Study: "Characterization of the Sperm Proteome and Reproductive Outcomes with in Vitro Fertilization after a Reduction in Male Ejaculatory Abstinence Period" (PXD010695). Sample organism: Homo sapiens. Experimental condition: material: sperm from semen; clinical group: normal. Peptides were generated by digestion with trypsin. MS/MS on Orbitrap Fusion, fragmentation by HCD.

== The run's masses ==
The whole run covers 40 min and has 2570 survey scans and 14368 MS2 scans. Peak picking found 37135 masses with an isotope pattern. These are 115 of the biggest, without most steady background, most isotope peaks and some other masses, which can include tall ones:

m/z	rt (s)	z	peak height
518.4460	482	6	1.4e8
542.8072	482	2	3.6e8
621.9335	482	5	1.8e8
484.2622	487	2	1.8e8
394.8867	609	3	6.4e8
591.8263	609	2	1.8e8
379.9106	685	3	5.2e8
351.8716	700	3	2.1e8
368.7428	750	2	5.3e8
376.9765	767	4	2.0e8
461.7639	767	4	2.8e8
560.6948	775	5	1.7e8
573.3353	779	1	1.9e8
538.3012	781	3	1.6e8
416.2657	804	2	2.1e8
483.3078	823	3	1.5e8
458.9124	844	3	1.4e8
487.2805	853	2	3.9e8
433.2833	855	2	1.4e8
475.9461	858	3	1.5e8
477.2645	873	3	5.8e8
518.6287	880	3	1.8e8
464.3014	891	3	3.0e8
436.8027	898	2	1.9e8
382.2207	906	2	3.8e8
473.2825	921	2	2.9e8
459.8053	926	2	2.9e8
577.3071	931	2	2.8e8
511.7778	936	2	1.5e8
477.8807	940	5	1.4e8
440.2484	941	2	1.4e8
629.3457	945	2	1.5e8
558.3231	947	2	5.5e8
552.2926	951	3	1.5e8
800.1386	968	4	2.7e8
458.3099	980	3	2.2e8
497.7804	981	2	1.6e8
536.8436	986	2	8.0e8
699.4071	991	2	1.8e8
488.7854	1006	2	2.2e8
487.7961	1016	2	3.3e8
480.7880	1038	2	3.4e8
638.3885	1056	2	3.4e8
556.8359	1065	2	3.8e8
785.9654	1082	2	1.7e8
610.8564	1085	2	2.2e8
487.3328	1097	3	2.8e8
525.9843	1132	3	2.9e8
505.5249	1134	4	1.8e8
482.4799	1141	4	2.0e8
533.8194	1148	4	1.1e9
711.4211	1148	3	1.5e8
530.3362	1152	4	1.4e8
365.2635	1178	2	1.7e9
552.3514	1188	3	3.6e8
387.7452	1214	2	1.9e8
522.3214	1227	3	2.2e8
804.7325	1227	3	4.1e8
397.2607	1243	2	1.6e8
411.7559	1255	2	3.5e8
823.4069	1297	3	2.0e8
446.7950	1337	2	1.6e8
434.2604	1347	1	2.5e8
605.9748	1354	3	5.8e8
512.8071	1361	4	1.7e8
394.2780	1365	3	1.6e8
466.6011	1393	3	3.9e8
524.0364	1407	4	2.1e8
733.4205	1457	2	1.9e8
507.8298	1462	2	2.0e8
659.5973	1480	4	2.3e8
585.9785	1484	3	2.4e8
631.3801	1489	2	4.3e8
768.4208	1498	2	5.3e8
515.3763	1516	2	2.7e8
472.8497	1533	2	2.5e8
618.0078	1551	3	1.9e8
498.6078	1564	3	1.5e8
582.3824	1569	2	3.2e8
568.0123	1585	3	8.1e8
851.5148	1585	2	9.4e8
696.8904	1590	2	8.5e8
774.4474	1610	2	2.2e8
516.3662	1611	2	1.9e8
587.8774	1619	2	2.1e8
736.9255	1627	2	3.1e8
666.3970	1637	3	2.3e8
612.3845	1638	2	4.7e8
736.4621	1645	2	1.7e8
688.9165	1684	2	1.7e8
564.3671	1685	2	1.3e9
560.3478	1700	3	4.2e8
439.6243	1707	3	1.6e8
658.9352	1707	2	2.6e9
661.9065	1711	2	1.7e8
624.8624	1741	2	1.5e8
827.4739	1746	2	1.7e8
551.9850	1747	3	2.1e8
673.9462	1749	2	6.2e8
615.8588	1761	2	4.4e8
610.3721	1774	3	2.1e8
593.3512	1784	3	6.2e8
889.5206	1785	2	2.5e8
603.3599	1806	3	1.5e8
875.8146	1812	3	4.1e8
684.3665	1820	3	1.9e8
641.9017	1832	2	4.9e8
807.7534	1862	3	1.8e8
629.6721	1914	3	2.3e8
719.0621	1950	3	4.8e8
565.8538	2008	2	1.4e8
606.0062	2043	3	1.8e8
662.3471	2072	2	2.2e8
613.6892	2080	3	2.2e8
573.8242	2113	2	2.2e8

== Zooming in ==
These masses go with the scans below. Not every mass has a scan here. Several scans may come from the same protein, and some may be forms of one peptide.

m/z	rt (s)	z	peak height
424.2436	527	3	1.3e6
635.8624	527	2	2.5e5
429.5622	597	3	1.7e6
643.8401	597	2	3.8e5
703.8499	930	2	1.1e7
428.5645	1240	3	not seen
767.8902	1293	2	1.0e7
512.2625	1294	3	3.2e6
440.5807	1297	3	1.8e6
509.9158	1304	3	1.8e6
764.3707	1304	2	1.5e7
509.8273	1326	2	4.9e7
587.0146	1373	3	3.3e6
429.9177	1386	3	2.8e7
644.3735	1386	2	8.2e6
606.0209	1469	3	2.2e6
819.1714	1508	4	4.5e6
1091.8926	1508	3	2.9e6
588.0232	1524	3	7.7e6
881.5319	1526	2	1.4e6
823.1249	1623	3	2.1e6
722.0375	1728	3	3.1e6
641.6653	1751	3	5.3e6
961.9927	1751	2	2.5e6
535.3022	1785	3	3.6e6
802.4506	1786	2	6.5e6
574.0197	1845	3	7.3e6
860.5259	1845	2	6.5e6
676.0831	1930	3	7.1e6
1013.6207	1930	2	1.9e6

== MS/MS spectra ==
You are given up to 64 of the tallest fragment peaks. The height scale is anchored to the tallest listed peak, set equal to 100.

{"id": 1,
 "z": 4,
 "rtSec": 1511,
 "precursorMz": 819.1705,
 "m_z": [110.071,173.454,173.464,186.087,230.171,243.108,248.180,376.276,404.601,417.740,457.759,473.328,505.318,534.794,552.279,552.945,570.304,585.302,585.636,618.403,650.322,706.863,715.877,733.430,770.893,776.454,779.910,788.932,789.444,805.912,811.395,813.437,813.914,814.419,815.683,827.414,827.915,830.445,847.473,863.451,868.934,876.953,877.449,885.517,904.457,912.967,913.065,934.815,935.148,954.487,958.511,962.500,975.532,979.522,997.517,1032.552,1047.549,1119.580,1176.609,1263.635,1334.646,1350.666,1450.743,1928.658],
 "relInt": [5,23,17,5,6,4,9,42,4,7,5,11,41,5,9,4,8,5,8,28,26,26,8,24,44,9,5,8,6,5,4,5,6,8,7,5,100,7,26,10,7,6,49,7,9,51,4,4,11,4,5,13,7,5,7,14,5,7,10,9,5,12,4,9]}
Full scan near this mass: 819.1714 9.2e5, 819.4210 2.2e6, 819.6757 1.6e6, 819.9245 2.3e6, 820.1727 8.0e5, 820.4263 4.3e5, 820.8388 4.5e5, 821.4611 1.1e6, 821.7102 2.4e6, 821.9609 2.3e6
Possible peptides:
#1 [TMT6plex]-LFATNHPEC[Carbamidomethyl]LQNVAVSSGSGQNDLEK[TMT6plex] (99%)
From: GMP reductase 1 (GMPR, P36959)
What each peak is:
110.071  Imm-H
186.087  int GQ
230.171  intact tag
243.108  int QN
376.276  y1
505.318  y2
570.304  b8++
618.403  y3
650.322  b9++
706.863  b10++
733.430  y4
770.893  b11++
776.454  b5
827.915  b12++
830.445  y5-NH3
847.473  y5
868.934  b13-NH3++
877.449  b13++
904.457  b14-NH3++
912.967  b14++
958.511  y6-NH3
962.500  b15++
975.532  y6
1032.552  y7
1119.580  y8
1176.609  y9
1263.635  y10
1350.666  y11

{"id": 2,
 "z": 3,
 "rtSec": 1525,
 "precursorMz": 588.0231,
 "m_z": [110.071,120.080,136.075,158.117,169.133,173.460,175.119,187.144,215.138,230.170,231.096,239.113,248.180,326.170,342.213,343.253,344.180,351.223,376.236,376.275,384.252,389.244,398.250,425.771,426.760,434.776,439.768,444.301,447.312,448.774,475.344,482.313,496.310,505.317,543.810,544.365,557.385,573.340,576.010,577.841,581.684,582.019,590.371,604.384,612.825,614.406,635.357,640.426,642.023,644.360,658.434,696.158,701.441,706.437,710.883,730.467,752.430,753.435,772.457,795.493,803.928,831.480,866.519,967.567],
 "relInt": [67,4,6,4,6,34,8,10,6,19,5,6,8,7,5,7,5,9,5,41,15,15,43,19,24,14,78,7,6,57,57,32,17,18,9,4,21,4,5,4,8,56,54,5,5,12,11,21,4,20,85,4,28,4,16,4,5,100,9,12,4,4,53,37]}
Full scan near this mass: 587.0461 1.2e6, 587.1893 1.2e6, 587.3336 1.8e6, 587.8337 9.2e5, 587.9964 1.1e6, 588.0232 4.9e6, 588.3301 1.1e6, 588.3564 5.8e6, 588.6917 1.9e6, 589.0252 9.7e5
Possible peptides:
#1 [TMT6plex]-ITLTHTLYDVK[TMT6plex] (99%)
From: Kinesin-like protein KIF13B (KIF13B, Q9NQT8)
What each peak is:
110.071  Imm-H
136.075  Imm-Y
187.144  int TL-CO
215.138  int TL
230.170  intact tag
239.113  int TH
343.253  b1
376.275  y1
389.244  b5-H2O++
398.250  b5++
439.768  b6-H2O++
444.301  b2
448.774  b6++
475.344  y2
496.310  b7-H2O++
505.317  b7++
543.810  y7-H2O++
557.385  b3
573.340  y3-NH3
577.841  b8-H2O++
582.019  parent-H2O+++
590.371  y3
635.357  b9-H2O++
640.426  b4-H2O
644.360  b9++
658.434  b4
753.435  y4
795.493  b5
866.519  y5
967.567  y6

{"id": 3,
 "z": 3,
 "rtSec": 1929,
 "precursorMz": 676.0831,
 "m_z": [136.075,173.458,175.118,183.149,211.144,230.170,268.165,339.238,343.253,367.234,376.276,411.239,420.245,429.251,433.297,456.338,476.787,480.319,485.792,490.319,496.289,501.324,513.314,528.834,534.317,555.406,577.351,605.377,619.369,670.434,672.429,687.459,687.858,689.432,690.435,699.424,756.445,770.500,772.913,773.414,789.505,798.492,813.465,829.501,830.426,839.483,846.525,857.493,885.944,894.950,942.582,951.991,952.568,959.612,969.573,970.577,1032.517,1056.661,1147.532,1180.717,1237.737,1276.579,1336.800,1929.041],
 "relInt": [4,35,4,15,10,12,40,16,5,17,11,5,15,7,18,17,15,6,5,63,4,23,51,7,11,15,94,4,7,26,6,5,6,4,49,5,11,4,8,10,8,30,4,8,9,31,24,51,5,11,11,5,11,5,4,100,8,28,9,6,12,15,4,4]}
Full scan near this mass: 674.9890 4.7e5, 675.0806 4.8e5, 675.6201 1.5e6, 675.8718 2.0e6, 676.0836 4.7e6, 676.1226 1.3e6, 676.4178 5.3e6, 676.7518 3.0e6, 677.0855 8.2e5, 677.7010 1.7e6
Possible peptides:
#1 [TMT6plex]-GLTPTGTLPLGVLSGGK[TMT6plex] (99%)
From: Serine/threonine-protein phosphatase 2B catalytic subunit gamma isoform (PPP3CC, P48454)
What each peak is:
183.149  int LP-CO
211.144  int LP
230.170  intact tag
268.165  int PLG
367.234  int PLGV
376.276  y1
433.297  y2
480.319  int PLGVL
490.319  y3
501.324  b3
528.834  y9++
577.351  y4
672.429  y5-H2O
690.435  y5
699.424  b5
756.445  b6
789.505  y6
829.501  y7-NH3
839.483  b7-H2O
846.525  y7
857.493  b7
942.582  y8-NH3
952.568  b8-H2O
959.612  y8
970.577  b8
1056.661  y9
1180.717  b10
1237.737  b11
1336.800  b12
Apparently also in the isolation window: [TMT6plex]-ILVDQIEDGIQTTYRPDPQLR, 4+, precursor 675.62. Ions: y1 175.118, b2 456.338, y4 513.314, b3 555.406, b4 670.434, b5 798.492

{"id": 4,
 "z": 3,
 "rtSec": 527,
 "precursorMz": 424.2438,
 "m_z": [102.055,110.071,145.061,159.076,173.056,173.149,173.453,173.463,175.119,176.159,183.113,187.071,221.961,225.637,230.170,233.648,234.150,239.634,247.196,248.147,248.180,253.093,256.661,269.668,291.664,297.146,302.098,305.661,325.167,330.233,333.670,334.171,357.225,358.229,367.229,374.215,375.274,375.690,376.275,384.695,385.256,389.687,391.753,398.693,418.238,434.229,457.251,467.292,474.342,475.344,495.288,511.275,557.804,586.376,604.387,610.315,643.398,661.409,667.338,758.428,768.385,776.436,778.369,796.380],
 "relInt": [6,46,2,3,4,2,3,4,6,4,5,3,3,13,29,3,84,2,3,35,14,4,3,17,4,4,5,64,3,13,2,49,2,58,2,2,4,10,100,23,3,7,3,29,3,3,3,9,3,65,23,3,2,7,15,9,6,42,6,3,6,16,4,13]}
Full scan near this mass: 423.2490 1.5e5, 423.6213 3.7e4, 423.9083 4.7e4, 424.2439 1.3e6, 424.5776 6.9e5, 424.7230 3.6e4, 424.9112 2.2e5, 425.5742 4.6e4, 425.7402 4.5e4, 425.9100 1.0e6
Possible peptides:
#1 [TMT6plex]-QHDGEVK[TMT6plex] (99%)
From: Kinesin-like protein KIF13B (KIF13B, Q9NQT8)
What each peak is:
102.055  Imm-E
110.071  Imm-H
145.061  int DG-CO
159.076  int GE-CO
173.056  int DG
187.071  int GE
230.170  intact tag
239.634  b2-NH3++
248.147  b2++
253.093  int HD
297.146  b3-NH3++
302.098  int DGE
305.661  b3++
325.167  b4-H2O++
330.233  a1
334.171  b4++
358.229  b1
376.275  y1
389.687  b5-H2O++
398.693  b5++
418.238  parent-H2O+++
457.251  y6++
467.292  a2
475.344  y2
495.288  b2
586.376  y3-H2O
604.387  y3
610.315  b3
643.398  y4-H2O
661.409  y4
667.338  b4
758.428  y5-H2O
768.385  a5
776.436  y5
778.369  b5-H2O
796.380  b5

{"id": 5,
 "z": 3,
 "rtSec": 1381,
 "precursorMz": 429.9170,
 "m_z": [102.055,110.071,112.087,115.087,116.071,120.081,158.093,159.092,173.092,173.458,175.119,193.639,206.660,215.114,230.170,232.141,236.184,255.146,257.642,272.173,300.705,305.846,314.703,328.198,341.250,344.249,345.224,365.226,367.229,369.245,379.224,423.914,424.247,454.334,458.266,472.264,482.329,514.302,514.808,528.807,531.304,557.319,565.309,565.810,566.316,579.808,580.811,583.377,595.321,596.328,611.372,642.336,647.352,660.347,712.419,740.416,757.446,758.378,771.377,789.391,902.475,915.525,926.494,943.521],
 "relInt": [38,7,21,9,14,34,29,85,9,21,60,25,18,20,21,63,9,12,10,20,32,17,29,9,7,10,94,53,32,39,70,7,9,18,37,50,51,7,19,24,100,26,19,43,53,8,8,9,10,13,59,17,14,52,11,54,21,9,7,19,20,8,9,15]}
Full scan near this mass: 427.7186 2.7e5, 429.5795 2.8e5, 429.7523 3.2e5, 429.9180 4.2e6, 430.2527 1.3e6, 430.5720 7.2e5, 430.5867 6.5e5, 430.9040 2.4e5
Possible peptides:
#1 [TMT6plex]-RLEEWLGR (99%)
From: Methionine--tRNA ligase, cytoplasmic (MARS1, P56192)
What each peak is:
102.055  Imm-E
112.087  Imm-R-NH3
158.093  y1-NH3
159.092  Imm-W
175.119  y1
193.639  b1++
215.114  y2-NH3
230.170  intact tag
232.141  y2
257.642  y4-NH3++
314.703  b3++
328.198  y3-NH3
345.224  y3
379.224  b4++
423.914  parent-H2O+++
424.247  parent-H2O+++ isotope
472.264  b5++
482.329  b2-NH3
528.807  b6++
531.304  y4
557.319  b7++
611.372  b3-NH3
642.336  y5-H2O
660.347  y5
740.416  b4-NH3
757.446  b4
771.377  y6-H2O
789.391  y6
902.475  y7
915.525  a5
926.494  b5-NH3
943.521  b5

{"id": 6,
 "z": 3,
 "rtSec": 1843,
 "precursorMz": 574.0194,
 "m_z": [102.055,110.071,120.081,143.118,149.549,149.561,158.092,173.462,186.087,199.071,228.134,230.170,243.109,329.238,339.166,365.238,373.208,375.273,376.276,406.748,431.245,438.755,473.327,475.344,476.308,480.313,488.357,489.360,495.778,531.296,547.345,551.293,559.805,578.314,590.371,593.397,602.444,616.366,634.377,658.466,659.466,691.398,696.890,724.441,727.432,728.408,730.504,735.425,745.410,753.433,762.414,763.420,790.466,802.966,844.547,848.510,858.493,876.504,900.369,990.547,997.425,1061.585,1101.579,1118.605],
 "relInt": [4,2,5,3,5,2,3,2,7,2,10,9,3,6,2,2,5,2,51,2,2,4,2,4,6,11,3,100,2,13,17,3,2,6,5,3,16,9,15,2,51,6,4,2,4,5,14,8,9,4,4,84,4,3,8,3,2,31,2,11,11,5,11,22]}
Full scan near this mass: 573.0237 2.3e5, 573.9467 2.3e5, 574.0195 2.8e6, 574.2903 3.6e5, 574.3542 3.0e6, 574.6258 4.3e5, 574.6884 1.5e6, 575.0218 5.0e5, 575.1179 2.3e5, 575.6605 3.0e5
Possible peptides:
#1 [TMT6plex]-VFASELNAGIIK[TMT6plex] (99%)
From: Leucine--tRNA ligase, cytoplasmic (LARS1, Q9P2J5)
What each peak is:
102.055  Imm-E
120.081  Imm-F
158.092  int NA-CO
186.087  int NA
228.134  int LN
230.170  intact tag
243.109  int NAG
329.238  b1
376.276  y1
476.308  b2
489.360  y2
547.345  b3
602.444  y3
616.366  b4-H2O
634.377  b4
659.466  y4
730.504  y5
735.425  a5
745.410  b5-H2O
763.420  b5
844.547  y6
848.510  a6
858.493  b6-H2O
876.504  b6
990.547  b7
1061.585  b8
1101.579  b9-NH3
1118.605  b9

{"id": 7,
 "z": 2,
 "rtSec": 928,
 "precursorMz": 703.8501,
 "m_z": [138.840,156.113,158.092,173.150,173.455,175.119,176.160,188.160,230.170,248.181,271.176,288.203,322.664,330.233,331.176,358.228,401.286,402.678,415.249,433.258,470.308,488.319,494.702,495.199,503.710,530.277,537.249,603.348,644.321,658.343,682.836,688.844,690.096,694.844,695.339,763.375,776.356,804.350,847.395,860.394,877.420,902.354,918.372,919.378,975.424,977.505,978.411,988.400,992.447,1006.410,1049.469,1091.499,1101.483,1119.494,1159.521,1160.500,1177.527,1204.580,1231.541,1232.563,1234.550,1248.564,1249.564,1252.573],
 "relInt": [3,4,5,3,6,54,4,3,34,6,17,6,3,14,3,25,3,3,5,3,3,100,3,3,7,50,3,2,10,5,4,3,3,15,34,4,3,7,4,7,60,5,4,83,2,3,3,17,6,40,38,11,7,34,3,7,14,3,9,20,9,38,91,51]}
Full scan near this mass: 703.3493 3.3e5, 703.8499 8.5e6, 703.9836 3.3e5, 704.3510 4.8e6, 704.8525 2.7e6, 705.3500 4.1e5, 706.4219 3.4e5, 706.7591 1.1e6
Possible peptides:
#1 [TMT6plex]-QGDNC[Carbamidomethyl]DSIIR (99%)
From: Leucine--tRNA ligase, cytoplasmic (LARS1, Q9P2J5)
What each peak is:
158.092  y1-NH3
175.119  y1
230.170  intact tag
271.176  y2-NH3
288.203  y2
330.233  a1
358.228  b1
401.286  y3
415.249  b2
470.308  y4-H2O
488.319  y4
530.277  b3
603.348  y5
644.321  b4
694.844  parent-H2O++
695.339  parent-NH3++
763.375  y6
776.356  a5
804.350  b5
860.394  y7-NH3
877.420  y7
902.354  b6-NH3
919.378  b6
975.424  y8-NH3
978.411  a7
988.400  b7-H2O
992.447  y8
1006.410  b7
1049.469  y9
1091.499  a8
1101.483  b8-H2O
1119.494  b8

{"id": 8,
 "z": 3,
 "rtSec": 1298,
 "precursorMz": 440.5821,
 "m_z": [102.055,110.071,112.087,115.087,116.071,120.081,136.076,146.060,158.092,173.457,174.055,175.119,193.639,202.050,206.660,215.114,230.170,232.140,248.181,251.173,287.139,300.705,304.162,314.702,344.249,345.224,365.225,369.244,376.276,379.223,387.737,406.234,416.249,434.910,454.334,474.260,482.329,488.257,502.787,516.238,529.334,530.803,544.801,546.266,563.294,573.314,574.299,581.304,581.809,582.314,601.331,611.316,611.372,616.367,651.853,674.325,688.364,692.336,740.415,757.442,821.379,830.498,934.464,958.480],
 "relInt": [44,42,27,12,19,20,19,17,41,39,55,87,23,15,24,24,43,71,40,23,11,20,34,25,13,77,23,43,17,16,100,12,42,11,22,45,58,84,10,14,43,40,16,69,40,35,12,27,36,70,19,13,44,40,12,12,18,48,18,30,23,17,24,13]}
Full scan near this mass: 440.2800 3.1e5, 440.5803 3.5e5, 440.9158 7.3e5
Against scan 5, the neutral mass is about 32.00 Da heavier. Shared peaks include that scan's b1++, b3++, b4, b4++, y1, y2 and y3. Shifted by that mass, divided by the ion's charge: that scan's b5++ to 488.257, b6++ to 544.801, b7++ to 573.314, y4 to 563.294, y5 to 692.336.
Possible peptides:
#1 [TMT6plex]-RLEEW[Dioxidation]LGR (90%)
From: Methionine--tRNA ligase, cytoplasmic (MARS1, P56192)
What each peak is:
102.055  Imm-E
112.087  Imm-R-NH3
158.092  y1-NH3
175.119  y1
193.639  b1++
215.114  y2-NH3
230.170  intact tag
232.140  y2
314.702  b3++
345.224  y3
379.223  b4++
482.329  b2-NH3
488.257  b5++
544.801  b6++
546.266  y4-NH3
563.294  y4
573.314  b7++
611.372  b3-NH3
674.325  y5-H2O
692.336  y5
740.415  b4-NH3
757.442  b4
821.379  y6
934.464  y7
958.480  b5-NH3

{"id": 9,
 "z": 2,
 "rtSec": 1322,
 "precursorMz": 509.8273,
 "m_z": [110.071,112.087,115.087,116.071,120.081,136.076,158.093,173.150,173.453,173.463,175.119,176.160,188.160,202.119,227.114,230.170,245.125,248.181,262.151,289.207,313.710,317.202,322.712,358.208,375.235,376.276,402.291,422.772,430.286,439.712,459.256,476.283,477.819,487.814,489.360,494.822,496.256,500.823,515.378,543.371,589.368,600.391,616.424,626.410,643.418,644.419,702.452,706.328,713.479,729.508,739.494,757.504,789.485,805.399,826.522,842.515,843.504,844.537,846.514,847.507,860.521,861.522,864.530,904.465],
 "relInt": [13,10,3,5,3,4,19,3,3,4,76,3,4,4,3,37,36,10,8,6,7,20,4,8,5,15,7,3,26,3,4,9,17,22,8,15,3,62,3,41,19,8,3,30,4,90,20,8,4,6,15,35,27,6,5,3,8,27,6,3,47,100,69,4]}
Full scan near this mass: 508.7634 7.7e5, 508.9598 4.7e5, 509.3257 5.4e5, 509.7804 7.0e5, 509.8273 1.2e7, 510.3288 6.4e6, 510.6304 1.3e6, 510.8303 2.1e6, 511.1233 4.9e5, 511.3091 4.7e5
Possible peptides:
#1 [TMT6plex]-SILTISR (99%)
From: Methionine--tRNA ligase, cytoplasmic (MARS1, P56192)
What each peak is:
112.087  Imm-R-NH3
158.093  y1-NH3
175.119  y1
230.170  intact tag
245.125  y2-NH3
262.151  y2
289.207  a1
317.202  b1
358.208  y3-NH3
375.235  y3
402.291  a2
430.286  b2
459.256  y4-NH3
476.283  y4
500.823  parent-H2O++
515.378  a3
543.371  b3
589.368  y5
616.424  a4
626.410  b4-H2O
644.419  b4
702.452  y6
729.508  a5
739.494  b5-H2O
757.504  b5
826.522  b6-H2O
844.537  b6

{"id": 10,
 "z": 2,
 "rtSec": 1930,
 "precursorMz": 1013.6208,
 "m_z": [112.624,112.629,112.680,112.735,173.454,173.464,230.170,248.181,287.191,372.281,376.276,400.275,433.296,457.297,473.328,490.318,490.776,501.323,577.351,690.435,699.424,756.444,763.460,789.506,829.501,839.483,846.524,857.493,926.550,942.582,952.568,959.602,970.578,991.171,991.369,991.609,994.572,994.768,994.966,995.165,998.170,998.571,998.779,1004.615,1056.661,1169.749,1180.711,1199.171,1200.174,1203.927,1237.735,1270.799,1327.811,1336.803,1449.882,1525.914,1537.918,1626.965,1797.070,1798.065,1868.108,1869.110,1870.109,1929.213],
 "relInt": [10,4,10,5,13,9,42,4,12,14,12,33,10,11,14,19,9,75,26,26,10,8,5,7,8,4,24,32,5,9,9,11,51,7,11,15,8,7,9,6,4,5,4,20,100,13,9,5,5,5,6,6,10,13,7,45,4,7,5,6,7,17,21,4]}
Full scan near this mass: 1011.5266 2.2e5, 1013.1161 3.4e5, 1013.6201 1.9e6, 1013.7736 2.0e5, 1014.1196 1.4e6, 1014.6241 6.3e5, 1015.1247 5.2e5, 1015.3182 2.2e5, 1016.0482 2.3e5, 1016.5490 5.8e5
The same neutral mass as scan 3, at another charge and at about the same time. Recurring here: that scan's y2, y3, y4, y5, y6, y7, y8 and y9.
Possible peptides:
#1 [TMT6plex]-GLTPTGTLPLGVLSGGK[TMT6plex] (99%)
From: Serine/threonine-protein phosphatase 2B catalytic subunit gamma isoform (PPP3CC, P48454)
What each peak is:
230.170  intact tag
287.191  b1
372.281  a2
376.276  y1
400.275  b2
433.296  y2
473.328  a3
490.318  y3
501.323  b3
577.351  y4
690.435  y5
699.424  b5
756.444  b6
763.460  y14++
789.506  y6
829.501  y7-NH3
839.483  b7-H2O
846.524  y7
857.493  b7
942.582  y8-NH3
952.568  b8-H2O
959.602  y8
970.578  b8
1004.615  parent-H2O++
1056.661  y9
1169.749  y10
1180.711  b10
1237.735  b11
1270.799  y11
1327.811  y12
1336.803  b12
1449.882  b13
1525.914  y14
1626.965  y15

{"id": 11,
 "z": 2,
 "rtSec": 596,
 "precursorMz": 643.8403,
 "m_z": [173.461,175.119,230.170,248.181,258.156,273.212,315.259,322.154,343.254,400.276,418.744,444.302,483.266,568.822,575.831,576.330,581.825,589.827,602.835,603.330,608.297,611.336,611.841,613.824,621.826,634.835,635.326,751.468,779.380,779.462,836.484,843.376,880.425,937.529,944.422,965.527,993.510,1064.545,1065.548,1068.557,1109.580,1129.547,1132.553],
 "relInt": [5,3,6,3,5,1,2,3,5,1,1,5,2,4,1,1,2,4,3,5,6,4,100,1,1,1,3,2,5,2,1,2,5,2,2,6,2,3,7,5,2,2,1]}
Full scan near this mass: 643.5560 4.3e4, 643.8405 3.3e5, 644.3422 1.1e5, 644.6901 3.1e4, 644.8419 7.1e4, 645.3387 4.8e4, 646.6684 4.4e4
Possible peptides:
#1 [TMT6plex]-LTPTHGEM[Oxidation]R (99%)
From: ATP-binding cassette sub-family F member 1 (ABCF1, Q8NE71)
What each peak is:
175.119  y1
230.170  intact tag
258.156  y2-CH4SO
315.259  a1
322.154  y2
343.254  b1
418.744  b6++
444.302  b2
483.266  b7++
611.841  parent-CH4SO++
634.835  parent-H2O++
635.326  parent-NH3++
751.468  a5
779.380  y7-CH4SO
779.462  b5
836.484  b6
843.376  y7
880.425  y8-CH4SO
937.529  a7
944.422  y8
965.527  b7

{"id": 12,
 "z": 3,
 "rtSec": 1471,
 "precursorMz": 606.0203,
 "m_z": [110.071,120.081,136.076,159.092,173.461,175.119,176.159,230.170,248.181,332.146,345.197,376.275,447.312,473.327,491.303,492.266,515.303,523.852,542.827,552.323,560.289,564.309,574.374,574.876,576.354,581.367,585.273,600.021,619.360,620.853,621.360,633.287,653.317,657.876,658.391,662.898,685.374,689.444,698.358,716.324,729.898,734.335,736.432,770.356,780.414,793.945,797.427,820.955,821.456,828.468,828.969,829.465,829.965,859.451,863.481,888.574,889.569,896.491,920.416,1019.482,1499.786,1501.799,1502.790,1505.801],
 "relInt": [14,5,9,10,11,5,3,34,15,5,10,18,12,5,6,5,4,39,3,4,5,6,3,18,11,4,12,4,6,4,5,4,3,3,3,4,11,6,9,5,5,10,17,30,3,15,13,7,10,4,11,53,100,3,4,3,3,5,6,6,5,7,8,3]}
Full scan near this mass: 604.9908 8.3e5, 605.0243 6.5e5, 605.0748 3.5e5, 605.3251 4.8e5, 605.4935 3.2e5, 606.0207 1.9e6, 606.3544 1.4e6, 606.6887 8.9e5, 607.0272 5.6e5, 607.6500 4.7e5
Possible peptides:
#1 [TMT6plex]-DFYDK[TMT6plex]IEAK[TMT6plex] (99%)
From: Cytoskeleton-associated protein 5 (CKAP5, Q14008)
What each peak is:
120.081  Imm-F
136.076  Imm-Y
230.170  intact tag
345.197  b1
376.275  y1
447.312  y2
492.266  b2
523.852  y5++
564.309  b5++
576.354  y3
581.367  y6++
600.021  parent-H2O+++
620.853  b6++
621.360  b6++ isotope
662.898  y7++
685.374  b7++
689.444  y4
736.432  y8++
770.356  b4
Apparently also in the isolation window: [TMT6plex]-DC[Carbamidomethyl]GATWVVLGHSER, 3+, precursor 605.97. Ions: y1 175.119, y5 585.273, b4 633.287, y6 698.358, b5 734.335, y7 797.427, y8 896.491, b6 920.416, b7 1019.482

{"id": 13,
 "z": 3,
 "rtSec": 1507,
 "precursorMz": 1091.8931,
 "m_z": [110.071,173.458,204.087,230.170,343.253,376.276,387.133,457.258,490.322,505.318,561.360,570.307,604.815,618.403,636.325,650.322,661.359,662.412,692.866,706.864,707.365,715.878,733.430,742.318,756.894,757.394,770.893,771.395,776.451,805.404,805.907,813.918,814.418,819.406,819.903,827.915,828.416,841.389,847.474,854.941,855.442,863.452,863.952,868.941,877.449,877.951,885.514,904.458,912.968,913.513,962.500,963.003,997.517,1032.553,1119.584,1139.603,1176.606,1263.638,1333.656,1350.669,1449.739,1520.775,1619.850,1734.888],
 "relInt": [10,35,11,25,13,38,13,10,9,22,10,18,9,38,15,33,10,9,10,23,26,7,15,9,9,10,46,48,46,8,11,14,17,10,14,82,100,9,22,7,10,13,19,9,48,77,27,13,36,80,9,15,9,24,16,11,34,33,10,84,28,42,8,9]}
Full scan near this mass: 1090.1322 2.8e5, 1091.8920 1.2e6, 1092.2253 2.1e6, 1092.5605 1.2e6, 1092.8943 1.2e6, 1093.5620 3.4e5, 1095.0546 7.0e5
Same neutral mass as scan 1, in a different charge state and at about the same time. The peaks in common include scan 1's y3, y4, y5, y7, y8, y9, y10 and y11.
Possible peptides:
#1 [TMT6plex]-LFATNHPEC[Carbamidomethyl]LQNVAVSSGSGQNDLEK[TMT6plex] (99%)
From: GMP reductase 1 (GMPR, P36959)
What each peak is:
110.071  Imm-H
230.170  intact tag
343.253  b1
376.276  y1
387.133  int PEC[Carbamidomethyl]
457.258  b6++
490.322  b2
505.318  y2
561.360  b3
570.307  b8++
618.403  y3
650.322  b9++
662.412  b4
706.864  b10++
707.365  b10++ isotope
733.430  y4
742.318  int PEC[Carbamidomethyl]LQN
770.893  b11++
771.395  b11++ isotope
776.451  b5
819.406  b12-NH3++
819.903  b12-NH3++ isotope
827.915  b12++
828.416  b12++ isotope
847.474  y5
868.941  b13-NH3++
877.449  b13++
877.951  b13++ isotope
885.514  a6
904.458  b14-NH3++
912.968  b14++
913.513  b6
962.500  b15++
963.003  b15++ isotope
1032.553  y7
1119.584  y8
1139.603  b8
1176.606  y9
1263.638  y10
1333.656  y11-NH3
1350.669  y11
1449.739  y12
1520.775  y13
1619.850  y14

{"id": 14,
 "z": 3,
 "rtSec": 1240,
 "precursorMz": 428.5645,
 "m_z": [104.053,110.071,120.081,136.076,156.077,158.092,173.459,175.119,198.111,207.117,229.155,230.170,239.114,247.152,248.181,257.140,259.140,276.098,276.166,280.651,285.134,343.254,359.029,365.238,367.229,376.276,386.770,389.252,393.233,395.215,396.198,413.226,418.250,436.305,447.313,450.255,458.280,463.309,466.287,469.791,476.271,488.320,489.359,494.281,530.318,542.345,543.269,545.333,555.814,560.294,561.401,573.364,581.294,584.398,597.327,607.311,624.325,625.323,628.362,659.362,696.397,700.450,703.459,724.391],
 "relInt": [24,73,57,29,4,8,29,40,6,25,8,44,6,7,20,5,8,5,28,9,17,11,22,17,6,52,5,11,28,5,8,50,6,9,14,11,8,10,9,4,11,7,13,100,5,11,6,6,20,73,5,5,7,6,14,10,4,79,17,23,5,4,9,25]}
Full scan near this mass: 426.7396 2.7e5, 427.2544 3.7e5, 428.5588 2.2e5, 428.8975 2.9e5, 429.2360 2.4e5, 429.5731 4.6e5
Possible peptides:
#1 [TMT6plex]-YTMVFHTR (99%)
From: Beta-1,4-galactosyltransferase 4 (B4GALT4, O60513)
What each peak is:
104.053  Imm-M
110.071  Imm-H
120.081  Imm-F
136.076  Imm-Y
158.092  y1-NH3
175.119  y1
198.111  y3-H2O++
207.117  y3++
230.170  intact tag
239.114  int HT
257.140  int FH-CO
259.140  y2-NH3
276.166  y2
280.651  y4++
285.134  int FH
365.238  a1
393.233  b1
395.215  y3-H2O
396.198  y3-NH3
413.226  y3
466.287  a2
476.271  b2-H2O
494.281  b2
543.269  y4-NH3
560.294  y4
597.327  a3
607.311  b3-H2O
625.323  b3
659.362  y5
696.397  a4
724.391  b4

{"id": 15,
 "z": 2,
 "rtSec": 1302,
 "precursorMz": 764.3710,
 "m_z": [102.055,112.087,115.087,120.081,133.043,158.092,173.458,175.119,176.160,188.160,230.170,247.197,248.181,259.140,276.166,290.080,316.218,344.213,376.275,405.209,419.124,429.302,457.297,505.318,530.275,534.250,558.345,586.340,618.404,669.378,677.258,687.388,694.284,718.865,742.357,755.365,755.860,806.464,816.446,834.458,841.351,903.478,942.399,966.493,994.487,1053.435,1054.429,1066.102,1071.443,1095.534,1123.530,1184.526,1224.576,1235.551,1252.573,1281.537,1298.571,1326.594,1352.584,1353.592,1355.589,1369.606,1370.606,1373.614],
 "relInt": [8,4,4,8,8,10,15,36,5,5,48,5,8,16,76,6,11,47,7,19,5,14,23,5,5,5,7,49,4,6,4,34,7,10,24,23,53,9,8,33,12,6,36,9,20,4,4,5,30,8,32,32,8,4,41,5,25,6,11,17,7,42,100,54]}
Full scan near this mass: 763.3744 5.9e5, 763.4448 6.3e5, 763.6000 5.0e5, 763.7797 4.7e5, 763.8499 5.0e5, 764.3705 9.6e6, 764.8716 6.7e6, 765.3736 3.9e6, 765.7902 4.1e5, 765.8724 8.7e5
Possible peptides:
#1 [TMT6plex]-NLETFC[Carbamidomethyl]EETR (99%)
From: Leucine--tRNA ligase, cytoplasmic (LARS1, Q9P2J5)
What each peak is:
102.055  Imm-E
112.087  Imm-R-NH3
120.081  Imm-F
133.043  Imm-C(cam)
158.092  y1-NH3
175.119  y1
230.170  intact tag
259.140  y2-NH3
276.166  y2
290.080  int C[Carbamidomethyl]E
316.218  a1
344.213  b1
405.209  y3
419.124  int C[Carbamidomethyl]EE
429.302  a2
457.297  b2
534.250  y4
558.345  a3
586.340  b3
669.378  b4-H2O
677.258  y5-NH3
687.388  b4
694.284  y5
755.365  parent-H2O++
755.860  parent-NH3++
806.464  a5
816.446  b5-H2O
834.458  b5
841.351  y6
942.399  y7
966.493  a6
994.487  b6
1053.435  y8-H2O
1054.429  y8-H2O isotope
1071.443  y8
1095.534  a7
1123.530  b7
1184.526  y9
1224.576  a8
1235.551  b8-NH3
1252.573  b8

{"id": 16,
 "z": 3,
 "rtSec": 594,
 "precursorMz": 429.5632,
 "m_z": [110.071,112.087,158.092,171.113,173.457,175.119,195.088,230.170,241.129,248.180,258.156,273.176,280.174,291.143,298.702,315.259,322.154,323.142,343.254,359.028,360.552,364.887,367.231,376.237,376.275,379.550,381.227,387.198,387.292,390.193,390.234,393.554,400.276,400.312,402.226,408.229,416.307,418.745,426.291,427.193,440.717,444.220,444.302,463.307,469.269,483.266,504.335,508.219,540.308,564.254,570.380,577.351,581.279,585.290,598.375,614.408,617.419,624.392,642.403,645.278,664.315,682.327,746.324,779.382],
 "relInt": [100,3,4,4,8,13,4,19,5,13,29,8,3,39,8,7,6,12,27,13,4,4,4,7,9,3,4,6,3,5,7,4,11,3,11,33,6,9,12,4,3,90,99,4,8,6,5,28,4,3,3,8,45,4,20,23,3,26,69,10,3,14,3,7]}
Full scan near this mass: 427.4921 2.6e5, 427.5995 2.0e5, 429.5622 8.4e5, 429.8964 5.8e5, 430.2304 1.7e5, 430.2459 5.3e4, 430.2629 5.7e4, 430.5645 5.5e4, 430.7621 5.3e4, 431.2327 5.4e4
The same neutral mass as scan 11, in a different charge state and at about the same time. Recurring here: that scan's b1, b2, b6++, b7++, y1 and y2.
Possible peptides:
#1 [TMT6plex]-LTPTHGEM[Oxidation]R (99%)
From: ATP-binding cassette sub-family F member 1 (ABCF1, Q8NE71)
What each peak is:
110.071  Imm-H
112.087  Imm-R-NH3
158.092  y1-NH3
175.119  y1
195.088  int HG
230.170  intact tag
258.156  y2-CH4SO
291.143  y5-CH4SO++
315.259  a1
322.154  y2
323.142  y5++
343.254  b1
381.227  b5-H2O++
387.198  y3-CH4SO
390.234  b5++
408.229  parent-CH4SO+++
416.307  a2
418.745  b6++
426.291  b2-H2O
444.220  y4-CH4SO
444.302  b2
483.266  b7++
508.219  y4
581.279  y5-CH4SO
614.408  a4
624.392  b4-H2O
642.403  b4
645.278  y5
682.327  y6-CH4SO
746.324  y6
779.382  y7-CH4SO

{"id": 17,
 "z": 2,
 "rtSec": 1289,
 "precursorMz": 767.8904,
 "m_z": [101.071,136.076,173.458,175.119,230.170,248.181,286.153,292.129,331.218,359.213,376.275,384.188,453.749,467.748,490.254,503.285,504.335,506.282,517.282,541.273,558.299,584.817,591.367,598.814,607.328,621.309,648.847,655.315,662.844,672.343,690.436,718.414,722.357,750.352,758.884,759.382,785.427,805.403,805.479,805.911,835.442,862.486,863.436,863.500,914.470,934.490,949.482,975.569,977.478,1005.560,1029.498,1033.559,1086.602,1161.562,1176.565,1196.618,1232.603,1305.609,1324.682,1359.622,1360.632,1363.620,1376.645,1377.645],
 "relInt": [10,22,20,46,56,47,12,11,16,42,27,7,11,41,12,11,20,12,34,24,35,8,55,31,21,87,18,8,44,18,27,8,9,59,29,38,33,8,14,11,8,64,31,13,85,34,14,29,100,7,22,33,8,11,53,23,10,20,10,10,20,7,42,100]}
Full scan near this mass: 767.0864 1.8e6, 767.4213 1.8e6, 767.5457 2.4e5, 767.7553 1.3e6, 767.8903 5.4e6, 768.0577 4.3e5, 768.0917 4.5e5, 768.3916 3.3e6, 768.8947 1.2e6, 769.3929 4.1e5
Possible peptides:
#1 [TMT6plex]-EFDELNPSAQR (99%)
From: Sarcoplasmic/endoplasmic reticulum calcium ATPase 2 (ATP2A2, P16615)
What each peak is:
101.071  Imm-Q
175.119  y1
230.170  intact tag
286.153  y2-NH3
331.218  a1
359.213  b1
384.188  int PSAQ
506.282  b2
541.273  y5-NH3
558.299  y5
621.309  b3
655.315  y6-NH3
672.343  y6
722.357  a4
750.352  b4
758.884  parent-H2O++
759.382  parent-NH3++
785.427  y7
835.442  a5
863.436  b5
914.470  y8
949.482  a6
977.478  b6
1029.498  y9
1161.562  b8
1176.565  y10
1232.603  b9

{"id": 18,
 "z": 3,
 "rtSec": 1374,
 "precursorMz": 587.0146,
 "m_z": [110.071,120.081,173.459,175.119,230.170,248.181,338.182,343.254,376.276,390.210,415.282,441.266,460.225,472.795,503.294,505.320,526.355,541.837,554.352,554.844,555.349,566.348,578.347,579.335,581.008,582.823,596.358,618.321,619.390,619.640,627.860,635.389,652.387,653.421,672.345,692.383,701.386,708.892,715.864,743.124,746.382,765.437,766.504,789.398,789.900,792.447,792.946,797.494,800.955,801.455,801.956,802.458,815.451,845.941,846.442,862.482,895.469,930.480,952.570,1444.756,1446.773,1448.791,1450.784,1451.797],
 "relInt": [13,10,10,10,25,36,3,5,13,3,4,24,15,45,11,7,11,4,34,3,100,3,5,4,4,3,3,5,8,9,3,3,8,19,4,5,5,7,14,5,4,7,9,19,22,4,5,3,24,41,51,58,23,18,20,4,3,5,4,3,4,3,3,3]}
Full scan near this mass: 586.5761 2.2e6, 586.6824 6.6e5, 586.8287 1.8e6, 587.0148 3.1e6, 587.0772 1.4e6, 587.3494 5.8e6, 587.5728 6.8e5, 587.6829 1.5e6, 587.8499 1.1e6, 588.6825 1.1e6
Possible peptides:
#1 [TMT6plex]-IK[TMT6plex]EDYFEK[TMT6plex] (99%)
From: Ataxin-3-like protein (ATXN3L, Q9H3M9)
What each peak is:
120.081  Imm-F
230.170  intact tag
343.254  b1
376.276  y1
415.282  b3++
472.795  b4++
505.320  y2
581.008  parent-H2O+++
627.860  b6++
652.387  y3
692.383  b7++
708.892  y7++
815.451  y4
930.480  y5

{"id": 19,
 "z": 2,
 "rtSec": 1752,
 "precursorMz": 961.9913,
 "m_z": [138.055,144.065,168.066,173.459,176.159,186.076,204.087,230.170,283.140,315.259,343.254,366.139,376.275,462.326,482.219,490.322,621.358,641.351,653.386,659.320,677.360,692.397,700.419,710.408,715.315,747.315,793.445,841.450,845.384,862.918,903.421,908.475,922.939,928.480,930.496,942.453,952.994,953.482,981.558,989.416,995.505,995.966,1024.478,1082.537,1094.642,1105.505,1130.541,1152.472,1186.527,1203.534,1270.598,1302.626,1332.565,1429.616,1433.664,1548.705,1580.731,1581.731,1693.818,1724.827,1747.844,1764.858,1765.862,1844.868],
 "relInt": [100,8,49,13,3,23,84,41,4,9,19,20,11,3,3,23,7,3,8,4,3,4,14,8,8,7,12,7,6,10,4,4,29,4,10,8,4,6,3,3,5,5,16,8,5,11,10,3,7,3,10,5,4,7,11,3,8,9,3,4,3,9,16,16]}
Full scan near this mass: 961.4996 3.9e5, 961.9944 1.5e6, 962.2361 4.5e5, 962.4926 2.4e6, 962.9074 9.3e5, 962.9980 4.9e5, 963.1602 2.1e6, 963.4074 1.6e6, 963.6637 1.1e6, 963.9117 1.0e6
Possible peptides:
#1 [TMT6plex]-LFYGMSSDTAMNK[TMT6plex] (99%)
From: GMP reductase 1 (GMPR, P36959)
What each peak is:
230.170  intact tag
315.259  a1
343.254  b1
376.275  y1
462.326  a2
490.322  b2
621.358  y3
653.386  b3
692.397  y4
710.408  b4
793.445  y5
841.450  b5
908.475  y6
928.480  b6
952.994  parent-H2O++
953.482  parent-NH3++
995.505  y7
1082.537  y8
1130.541  b8
1270.598  y10
1302.626  b10
1433.664  b11
1580.731  y12
1581.731  y12 isotope

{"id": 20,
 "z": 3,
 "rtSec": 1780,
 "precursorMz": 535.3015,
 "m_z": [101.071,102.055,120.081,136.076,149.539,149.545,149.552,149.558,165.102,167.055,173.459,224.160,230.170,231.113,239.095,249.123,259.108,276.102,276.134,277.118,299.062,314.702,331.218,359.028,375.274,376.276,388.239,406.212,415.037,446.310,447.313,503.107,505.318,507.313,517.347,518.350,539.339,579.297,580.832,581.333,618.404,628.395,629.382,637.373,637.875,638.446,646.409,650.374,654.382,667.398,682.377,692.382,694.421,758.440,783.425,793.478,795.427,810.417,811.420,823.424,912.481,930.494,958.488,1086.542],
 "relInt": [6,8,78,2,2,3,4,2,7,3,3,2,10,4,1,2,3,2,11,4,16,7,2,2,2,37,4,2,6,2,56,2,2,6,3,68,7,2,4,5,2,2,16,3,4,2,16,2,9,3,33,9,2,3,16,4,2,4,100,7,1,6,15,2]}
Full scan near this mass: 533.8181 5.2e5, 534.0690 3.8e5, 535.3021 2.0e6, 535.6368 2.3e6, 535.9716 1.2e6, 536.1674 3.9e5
Possible peptides:
#1 [TMT6plex]-TGFFEFQAAK[TMT6plex] (99%)
From: Leucine--tRNA ligase, cytoplasmic (LARS1, Q9P2J5)
What each peak is:
101.071  Imm-Q
102.055  Imm-E
120.081  Imm-F
224.160  y2++
230.170  intact tag
249.123  int FE-CO
259.108  int FE-H2O
276.134  int FQ
277.118  int FE
331.218  b1
376.276  y1
388.239  b2
447.313  y2
507.313  a3
518.350  y3
628.395  y4-H2O
629.382  y4-NH3
646.409  y4
654.382  a4
682.377  b4
783.425  a5
793.478  y5
811.420  b5
930.494  a6
958.488  b6
1086.542  b7

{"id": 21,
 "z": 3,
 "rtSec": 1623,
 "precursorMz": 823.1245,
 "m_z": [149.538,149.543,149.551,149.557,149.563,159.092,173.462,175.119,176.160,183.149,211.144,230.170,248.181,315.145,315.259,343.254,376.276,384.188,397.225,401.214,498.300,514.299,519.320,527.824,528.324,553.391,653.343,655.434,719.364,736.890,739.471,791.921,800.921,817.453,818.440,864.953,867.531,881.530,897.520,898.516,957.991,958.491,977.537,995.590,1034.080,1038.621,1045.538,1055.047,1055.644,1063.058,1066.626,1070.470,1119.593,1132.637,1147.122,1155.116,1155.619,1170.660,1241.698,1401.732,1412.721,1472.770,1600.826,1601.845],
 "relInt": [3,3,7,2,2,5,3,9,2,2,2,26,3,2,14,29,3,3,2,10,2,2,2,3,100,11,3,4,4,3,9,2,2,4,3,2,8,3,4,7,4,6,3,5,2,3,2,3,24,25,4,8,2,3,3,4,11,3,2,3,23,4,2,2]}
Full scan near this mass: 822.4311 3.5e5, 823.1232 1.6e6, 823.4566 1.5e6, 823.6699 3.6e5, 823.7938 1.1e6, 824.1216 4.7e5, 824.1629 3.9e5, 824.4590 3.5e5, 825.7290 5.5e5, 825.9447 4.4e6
Possible peptides:
#1 [TMT6plex]-LPLWQQAC[Carbamidomethyl]ADPSK[TMT6plex]IPER (99%)
From: BAR/IMD domain-containing adapter protein 2 (BAIAP2, Q9UQB8)
What each peak is:
159.092  Imm-W
175.119  y1
183.149  int PL-CO
211.144  int PL
230.170  intact tag
315.145  int WQ
315.259  a1
343.254  b1
384.188  y3-NH3
397.225  int PLW
401.214  y3
514.299  y4
519.320  y7-H2O++
528.324  y7++
553.391  b3
653.343  int PLWQQ
655.434  int PSK[TMT6plex]I
736.890  y11++
739.471  b4
791.921  y12-H2O++
800.921  y12++
817.453  parent-NH3+++
864.953  y13++
867.531  b5
881.530  int PSK[TMT6plex]IPE
957.991  y14++
958.491  y14++ isotope
977.537  b13++
995.590  b6
1034.080  b14++
1038.621  y7-NH3
1055.644  y7
1063.058  y16++
1066.626  b7
1147.122  b16++
1170.660  y8
1241.698  y9
1401.732  y10
1412.721  b10
1472.770  y11
1600.826  y12

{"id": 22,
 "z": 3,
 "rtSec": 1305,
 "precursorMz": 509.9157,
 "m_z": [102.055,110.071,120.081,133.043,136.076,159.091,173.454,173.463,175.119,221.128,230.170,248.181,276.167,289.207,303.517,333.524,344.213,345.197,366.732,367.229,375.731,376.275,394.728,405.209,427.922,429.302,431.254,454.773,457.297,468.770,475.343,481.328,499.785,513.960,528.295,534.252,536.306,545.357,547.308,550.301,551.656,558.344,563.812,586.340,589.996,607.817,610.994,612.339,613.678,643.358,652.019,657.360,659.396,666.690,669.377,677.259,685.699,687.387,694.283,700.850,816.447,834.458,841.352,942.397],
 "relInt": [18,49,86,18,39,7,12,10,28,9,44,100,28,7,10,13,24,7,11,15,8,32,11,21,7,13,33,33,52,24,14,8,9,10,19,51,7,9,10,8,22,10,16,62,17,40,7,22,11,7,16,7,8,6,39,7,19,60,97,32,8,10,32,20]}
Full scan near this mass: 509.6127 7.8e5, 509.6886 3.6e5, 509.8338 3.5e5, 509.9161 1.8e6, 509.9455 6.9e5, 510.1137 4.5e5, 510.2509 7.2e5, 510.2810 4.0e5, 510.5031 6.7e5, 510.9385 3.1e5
Same neutral mass as scan 15, in a different charge state and at about the same time. The peaks in common include scan 15's b5, y1, y2, y3, y4, y5, y6 and y7.
Possible peptides:
#1 [TMT6plex]-NLETFC[Carbamidomethyl]EETR (99%)
From: Leucine--tRNA ligase, cytoplasmic (LARS1, Q9P2J5)
What each peak is:
102.055  Imm-E
120.081  Imm-F
133.043  Imm-C(cam)
175.119  y1
230.170  intact tag
276.167  y2
344.213  b1
405.209  y3
429.302  a2
457.297  b2
534.252  y4
558.344  a3
586.340  b3
659.396  a4
669.377  b4-H2O
677.259  y5-NH3
687.387  b4
694.283  y5
816.447  b5-H2O
834.458  b5
841.352  y6
942.397  y7

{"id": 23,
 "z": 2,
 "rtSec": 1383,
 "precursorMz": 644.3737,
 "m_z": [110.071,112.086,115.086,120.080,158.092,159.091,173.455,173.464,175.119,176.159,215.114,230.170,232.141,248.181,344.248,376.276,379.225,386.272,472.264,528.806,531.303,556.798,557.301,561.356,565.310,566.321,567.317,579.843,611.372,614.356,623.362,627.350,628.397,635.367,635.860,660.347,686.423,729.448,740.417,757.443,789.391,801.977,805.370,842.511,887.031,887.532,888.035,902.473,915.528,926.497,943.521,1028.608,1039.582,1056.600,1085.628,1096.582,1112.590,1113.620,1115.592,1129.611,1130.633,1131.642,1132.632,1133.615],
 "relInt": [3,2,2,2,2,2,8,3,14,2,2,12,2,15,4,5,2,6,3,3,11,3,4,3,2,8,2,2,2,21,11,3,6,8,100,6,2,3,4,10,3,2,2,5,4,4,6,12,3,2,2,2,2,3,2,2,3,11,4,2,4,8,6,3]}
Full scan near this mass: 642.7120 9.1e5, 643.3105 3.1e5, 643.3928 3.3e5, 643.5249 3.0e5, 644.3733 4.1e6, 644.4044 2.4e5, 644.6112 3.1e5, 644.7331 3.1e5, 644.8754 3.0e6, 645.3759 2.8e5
The same neutral mass as scan 5, in a different charge state and at about the same time. The peaks in common include that scan's b5++, b6++, y1, y2, y4, y5, y6 and y7.
Possible peptides:
#1 [TMT6plex]-RLEEWLGR (99%)
From: Methionine--tRNA ligase, cytoplasmic (MARS1, P56192)
What each peak is:
112.086  Imm-R-NH3
158.092  y1-NH3
159.091  Imm-W
175.119  y1
215.114  y2-NH3
230.170  intact tag
232.141  y2
379.225  b4++
386.272  b1
472.264  b5++
528.806  b6++
531.303  y4
611.372  b3-NH3
628.397  b3
635.367  parent-H2O++
635.860  parent-NH3++
660.347  y5
729.448  a4
740.417  b4-NH3
757.443  b4
789.391  y6
902.473  y7
915.528  a5
926.497  b5-NH3
943.521  b5
1028.608  a6
1039.582  b6-NH3
1056.600  b6
1085.628  a7
1113.620  b7

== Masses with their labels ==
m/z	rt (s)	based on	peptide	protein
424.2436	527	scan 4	[TMT6plex]-QHDGEVK[TMT6plex]	KIF13B
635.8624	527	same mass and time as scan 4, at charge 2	[TMT6plex]-QHDGEVK[TMT6plex]	KIF13B
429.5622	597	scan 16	[TMT6plex]-LTPTHGEM[Oxidation]R	ABCF1
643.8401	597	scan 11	[TMT6plex]-LTPTHGEM[Oxidation]R	ABCF1
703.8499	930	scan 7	[TMT6plex]-QGDNC[Carbamidomethyl]DSIIR	LARS1
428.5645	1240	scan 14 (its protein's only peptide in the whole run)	[TMT6plex]-YTMVFHTR	B4GALT4 (rests on one peptide)
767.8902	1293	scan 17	[TMT6plex]-EFDELNPSAQR	ATP2A2
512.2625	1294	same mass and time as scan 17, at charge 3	[TMT6plex]-EFDELNPSAQR	ATP2A2
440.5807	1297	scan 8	[TMT6plex]-RLEEW[Dioxidation]LGR	MARS1
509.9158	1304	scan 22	[TMT6plex]-NLETFC[Carbamidomethyl]EETR	LARS1
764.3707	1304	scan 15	[TMT6plex]-NLETFC[Carbamidomethyl]EETR	LARS1
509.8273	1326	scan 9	[TMT6plex]-SILTISR	MARS1
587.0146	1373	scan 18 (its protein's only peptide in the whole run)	[TMT6plex]-IK[TMT6plex]EDYFEK[TMT6plex]	ATXN3L (rests on one peptide)
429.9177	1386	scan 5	[TMT6plex]-RLEEWLGR	MARS1
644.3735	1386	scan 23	[TMT6plex]-RLEEWLGR	MARS1
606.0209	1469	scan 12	[TMT6plex]-DFYDK[TMT6plex]IEAK[TMT6plex]	CKAP5
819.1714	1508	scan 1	[TMT6plex]-LFATNHPEC[Carbamidomethyl]LQNVAVSSGSGQNDLEK[TMT6plex]	GMPR
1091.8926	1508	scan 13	[TMT6plex]-LFATNHPEC[Carbamidomethyl]LQNVAVSSGSGQNDLEK[TMT6plex]	GMPR
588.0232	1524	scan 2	[TMT6plex]-ITLTHTLYDVK[TMT6plex]	KIF13B
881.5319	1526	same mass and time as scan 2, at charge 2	[TMT6plex]-ITLTHTLYDVK[TMT6plex]	KIF13B
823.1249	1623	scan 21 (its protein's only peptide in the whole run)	[TMT6plex]-LPLWQQAC[Carbamidomethyl]ADPSK[TMT6plex]IPER	BAIAP2 (rests on one peptide)
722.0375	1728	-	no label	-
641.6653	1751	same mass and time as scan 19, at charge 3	[TMT6plex]-LFYGMSSDTAMNK[TMT6plex]	GMPR
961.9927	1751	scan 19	[TMT6plex]-LFYGMSSDTAMNK[TMT6plex]	GMPR
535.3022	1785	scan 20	[TMT6plex]-TGFFEFQAAK[TMT6plex]	LARS1
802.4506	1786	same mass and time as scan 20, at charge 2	[TMT6plex]-TGFFEFQAAK[TMT6plex]	LARS1
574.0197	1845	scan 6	[TMT6plex]-VFASELNAGIIK[TMT6plex]	LARS1
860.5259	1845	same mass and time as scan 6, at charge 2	[TMT6plex]-VFASELNAGIIK[TMT6plex]	LARS1
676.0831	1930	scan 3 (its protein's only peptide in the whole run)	[TMT6plex]-GLTPTGTLPLGVLSGGK[TMT6plex]	PPP3CC (rests on one peptide)
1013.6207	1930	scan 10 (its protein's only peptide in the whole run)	[TMT6plex]-GLTPTGTLPLGVLSGGK[TMT6plex]	PPP3CC (rests on one peptide)

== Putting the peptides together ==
- Scans 1, 13 and 19: 2 peptides of GMP reductase 1 (GMPR, P36959). These scans cover residues 87-112 and 265-277 of its 345 residues.
- Scans 2 and 4: 2 peptides of Kinesin-like protein KIF13B (KIF13B, Q9NQT8). These scans cover residues 228-238 and 1216-1222 of its 1826 residues.
- Scans 5, 8, 9 and 23: 2 peptides of Methionine--tRNA ligase, cytoplasmic (MARS1, P56192). These scans cover residues 460-467 and 707-713 of its 900 residues.
- Scans 6, 7, 15, 20 and 22: 4 peptides of Leucine--tRNA ligase, cytoplasmic (LARS1, Q9P2J5). These scans cover residues 549-558, 796-807, 823-832 and 1089-1098 of its 1176 residues.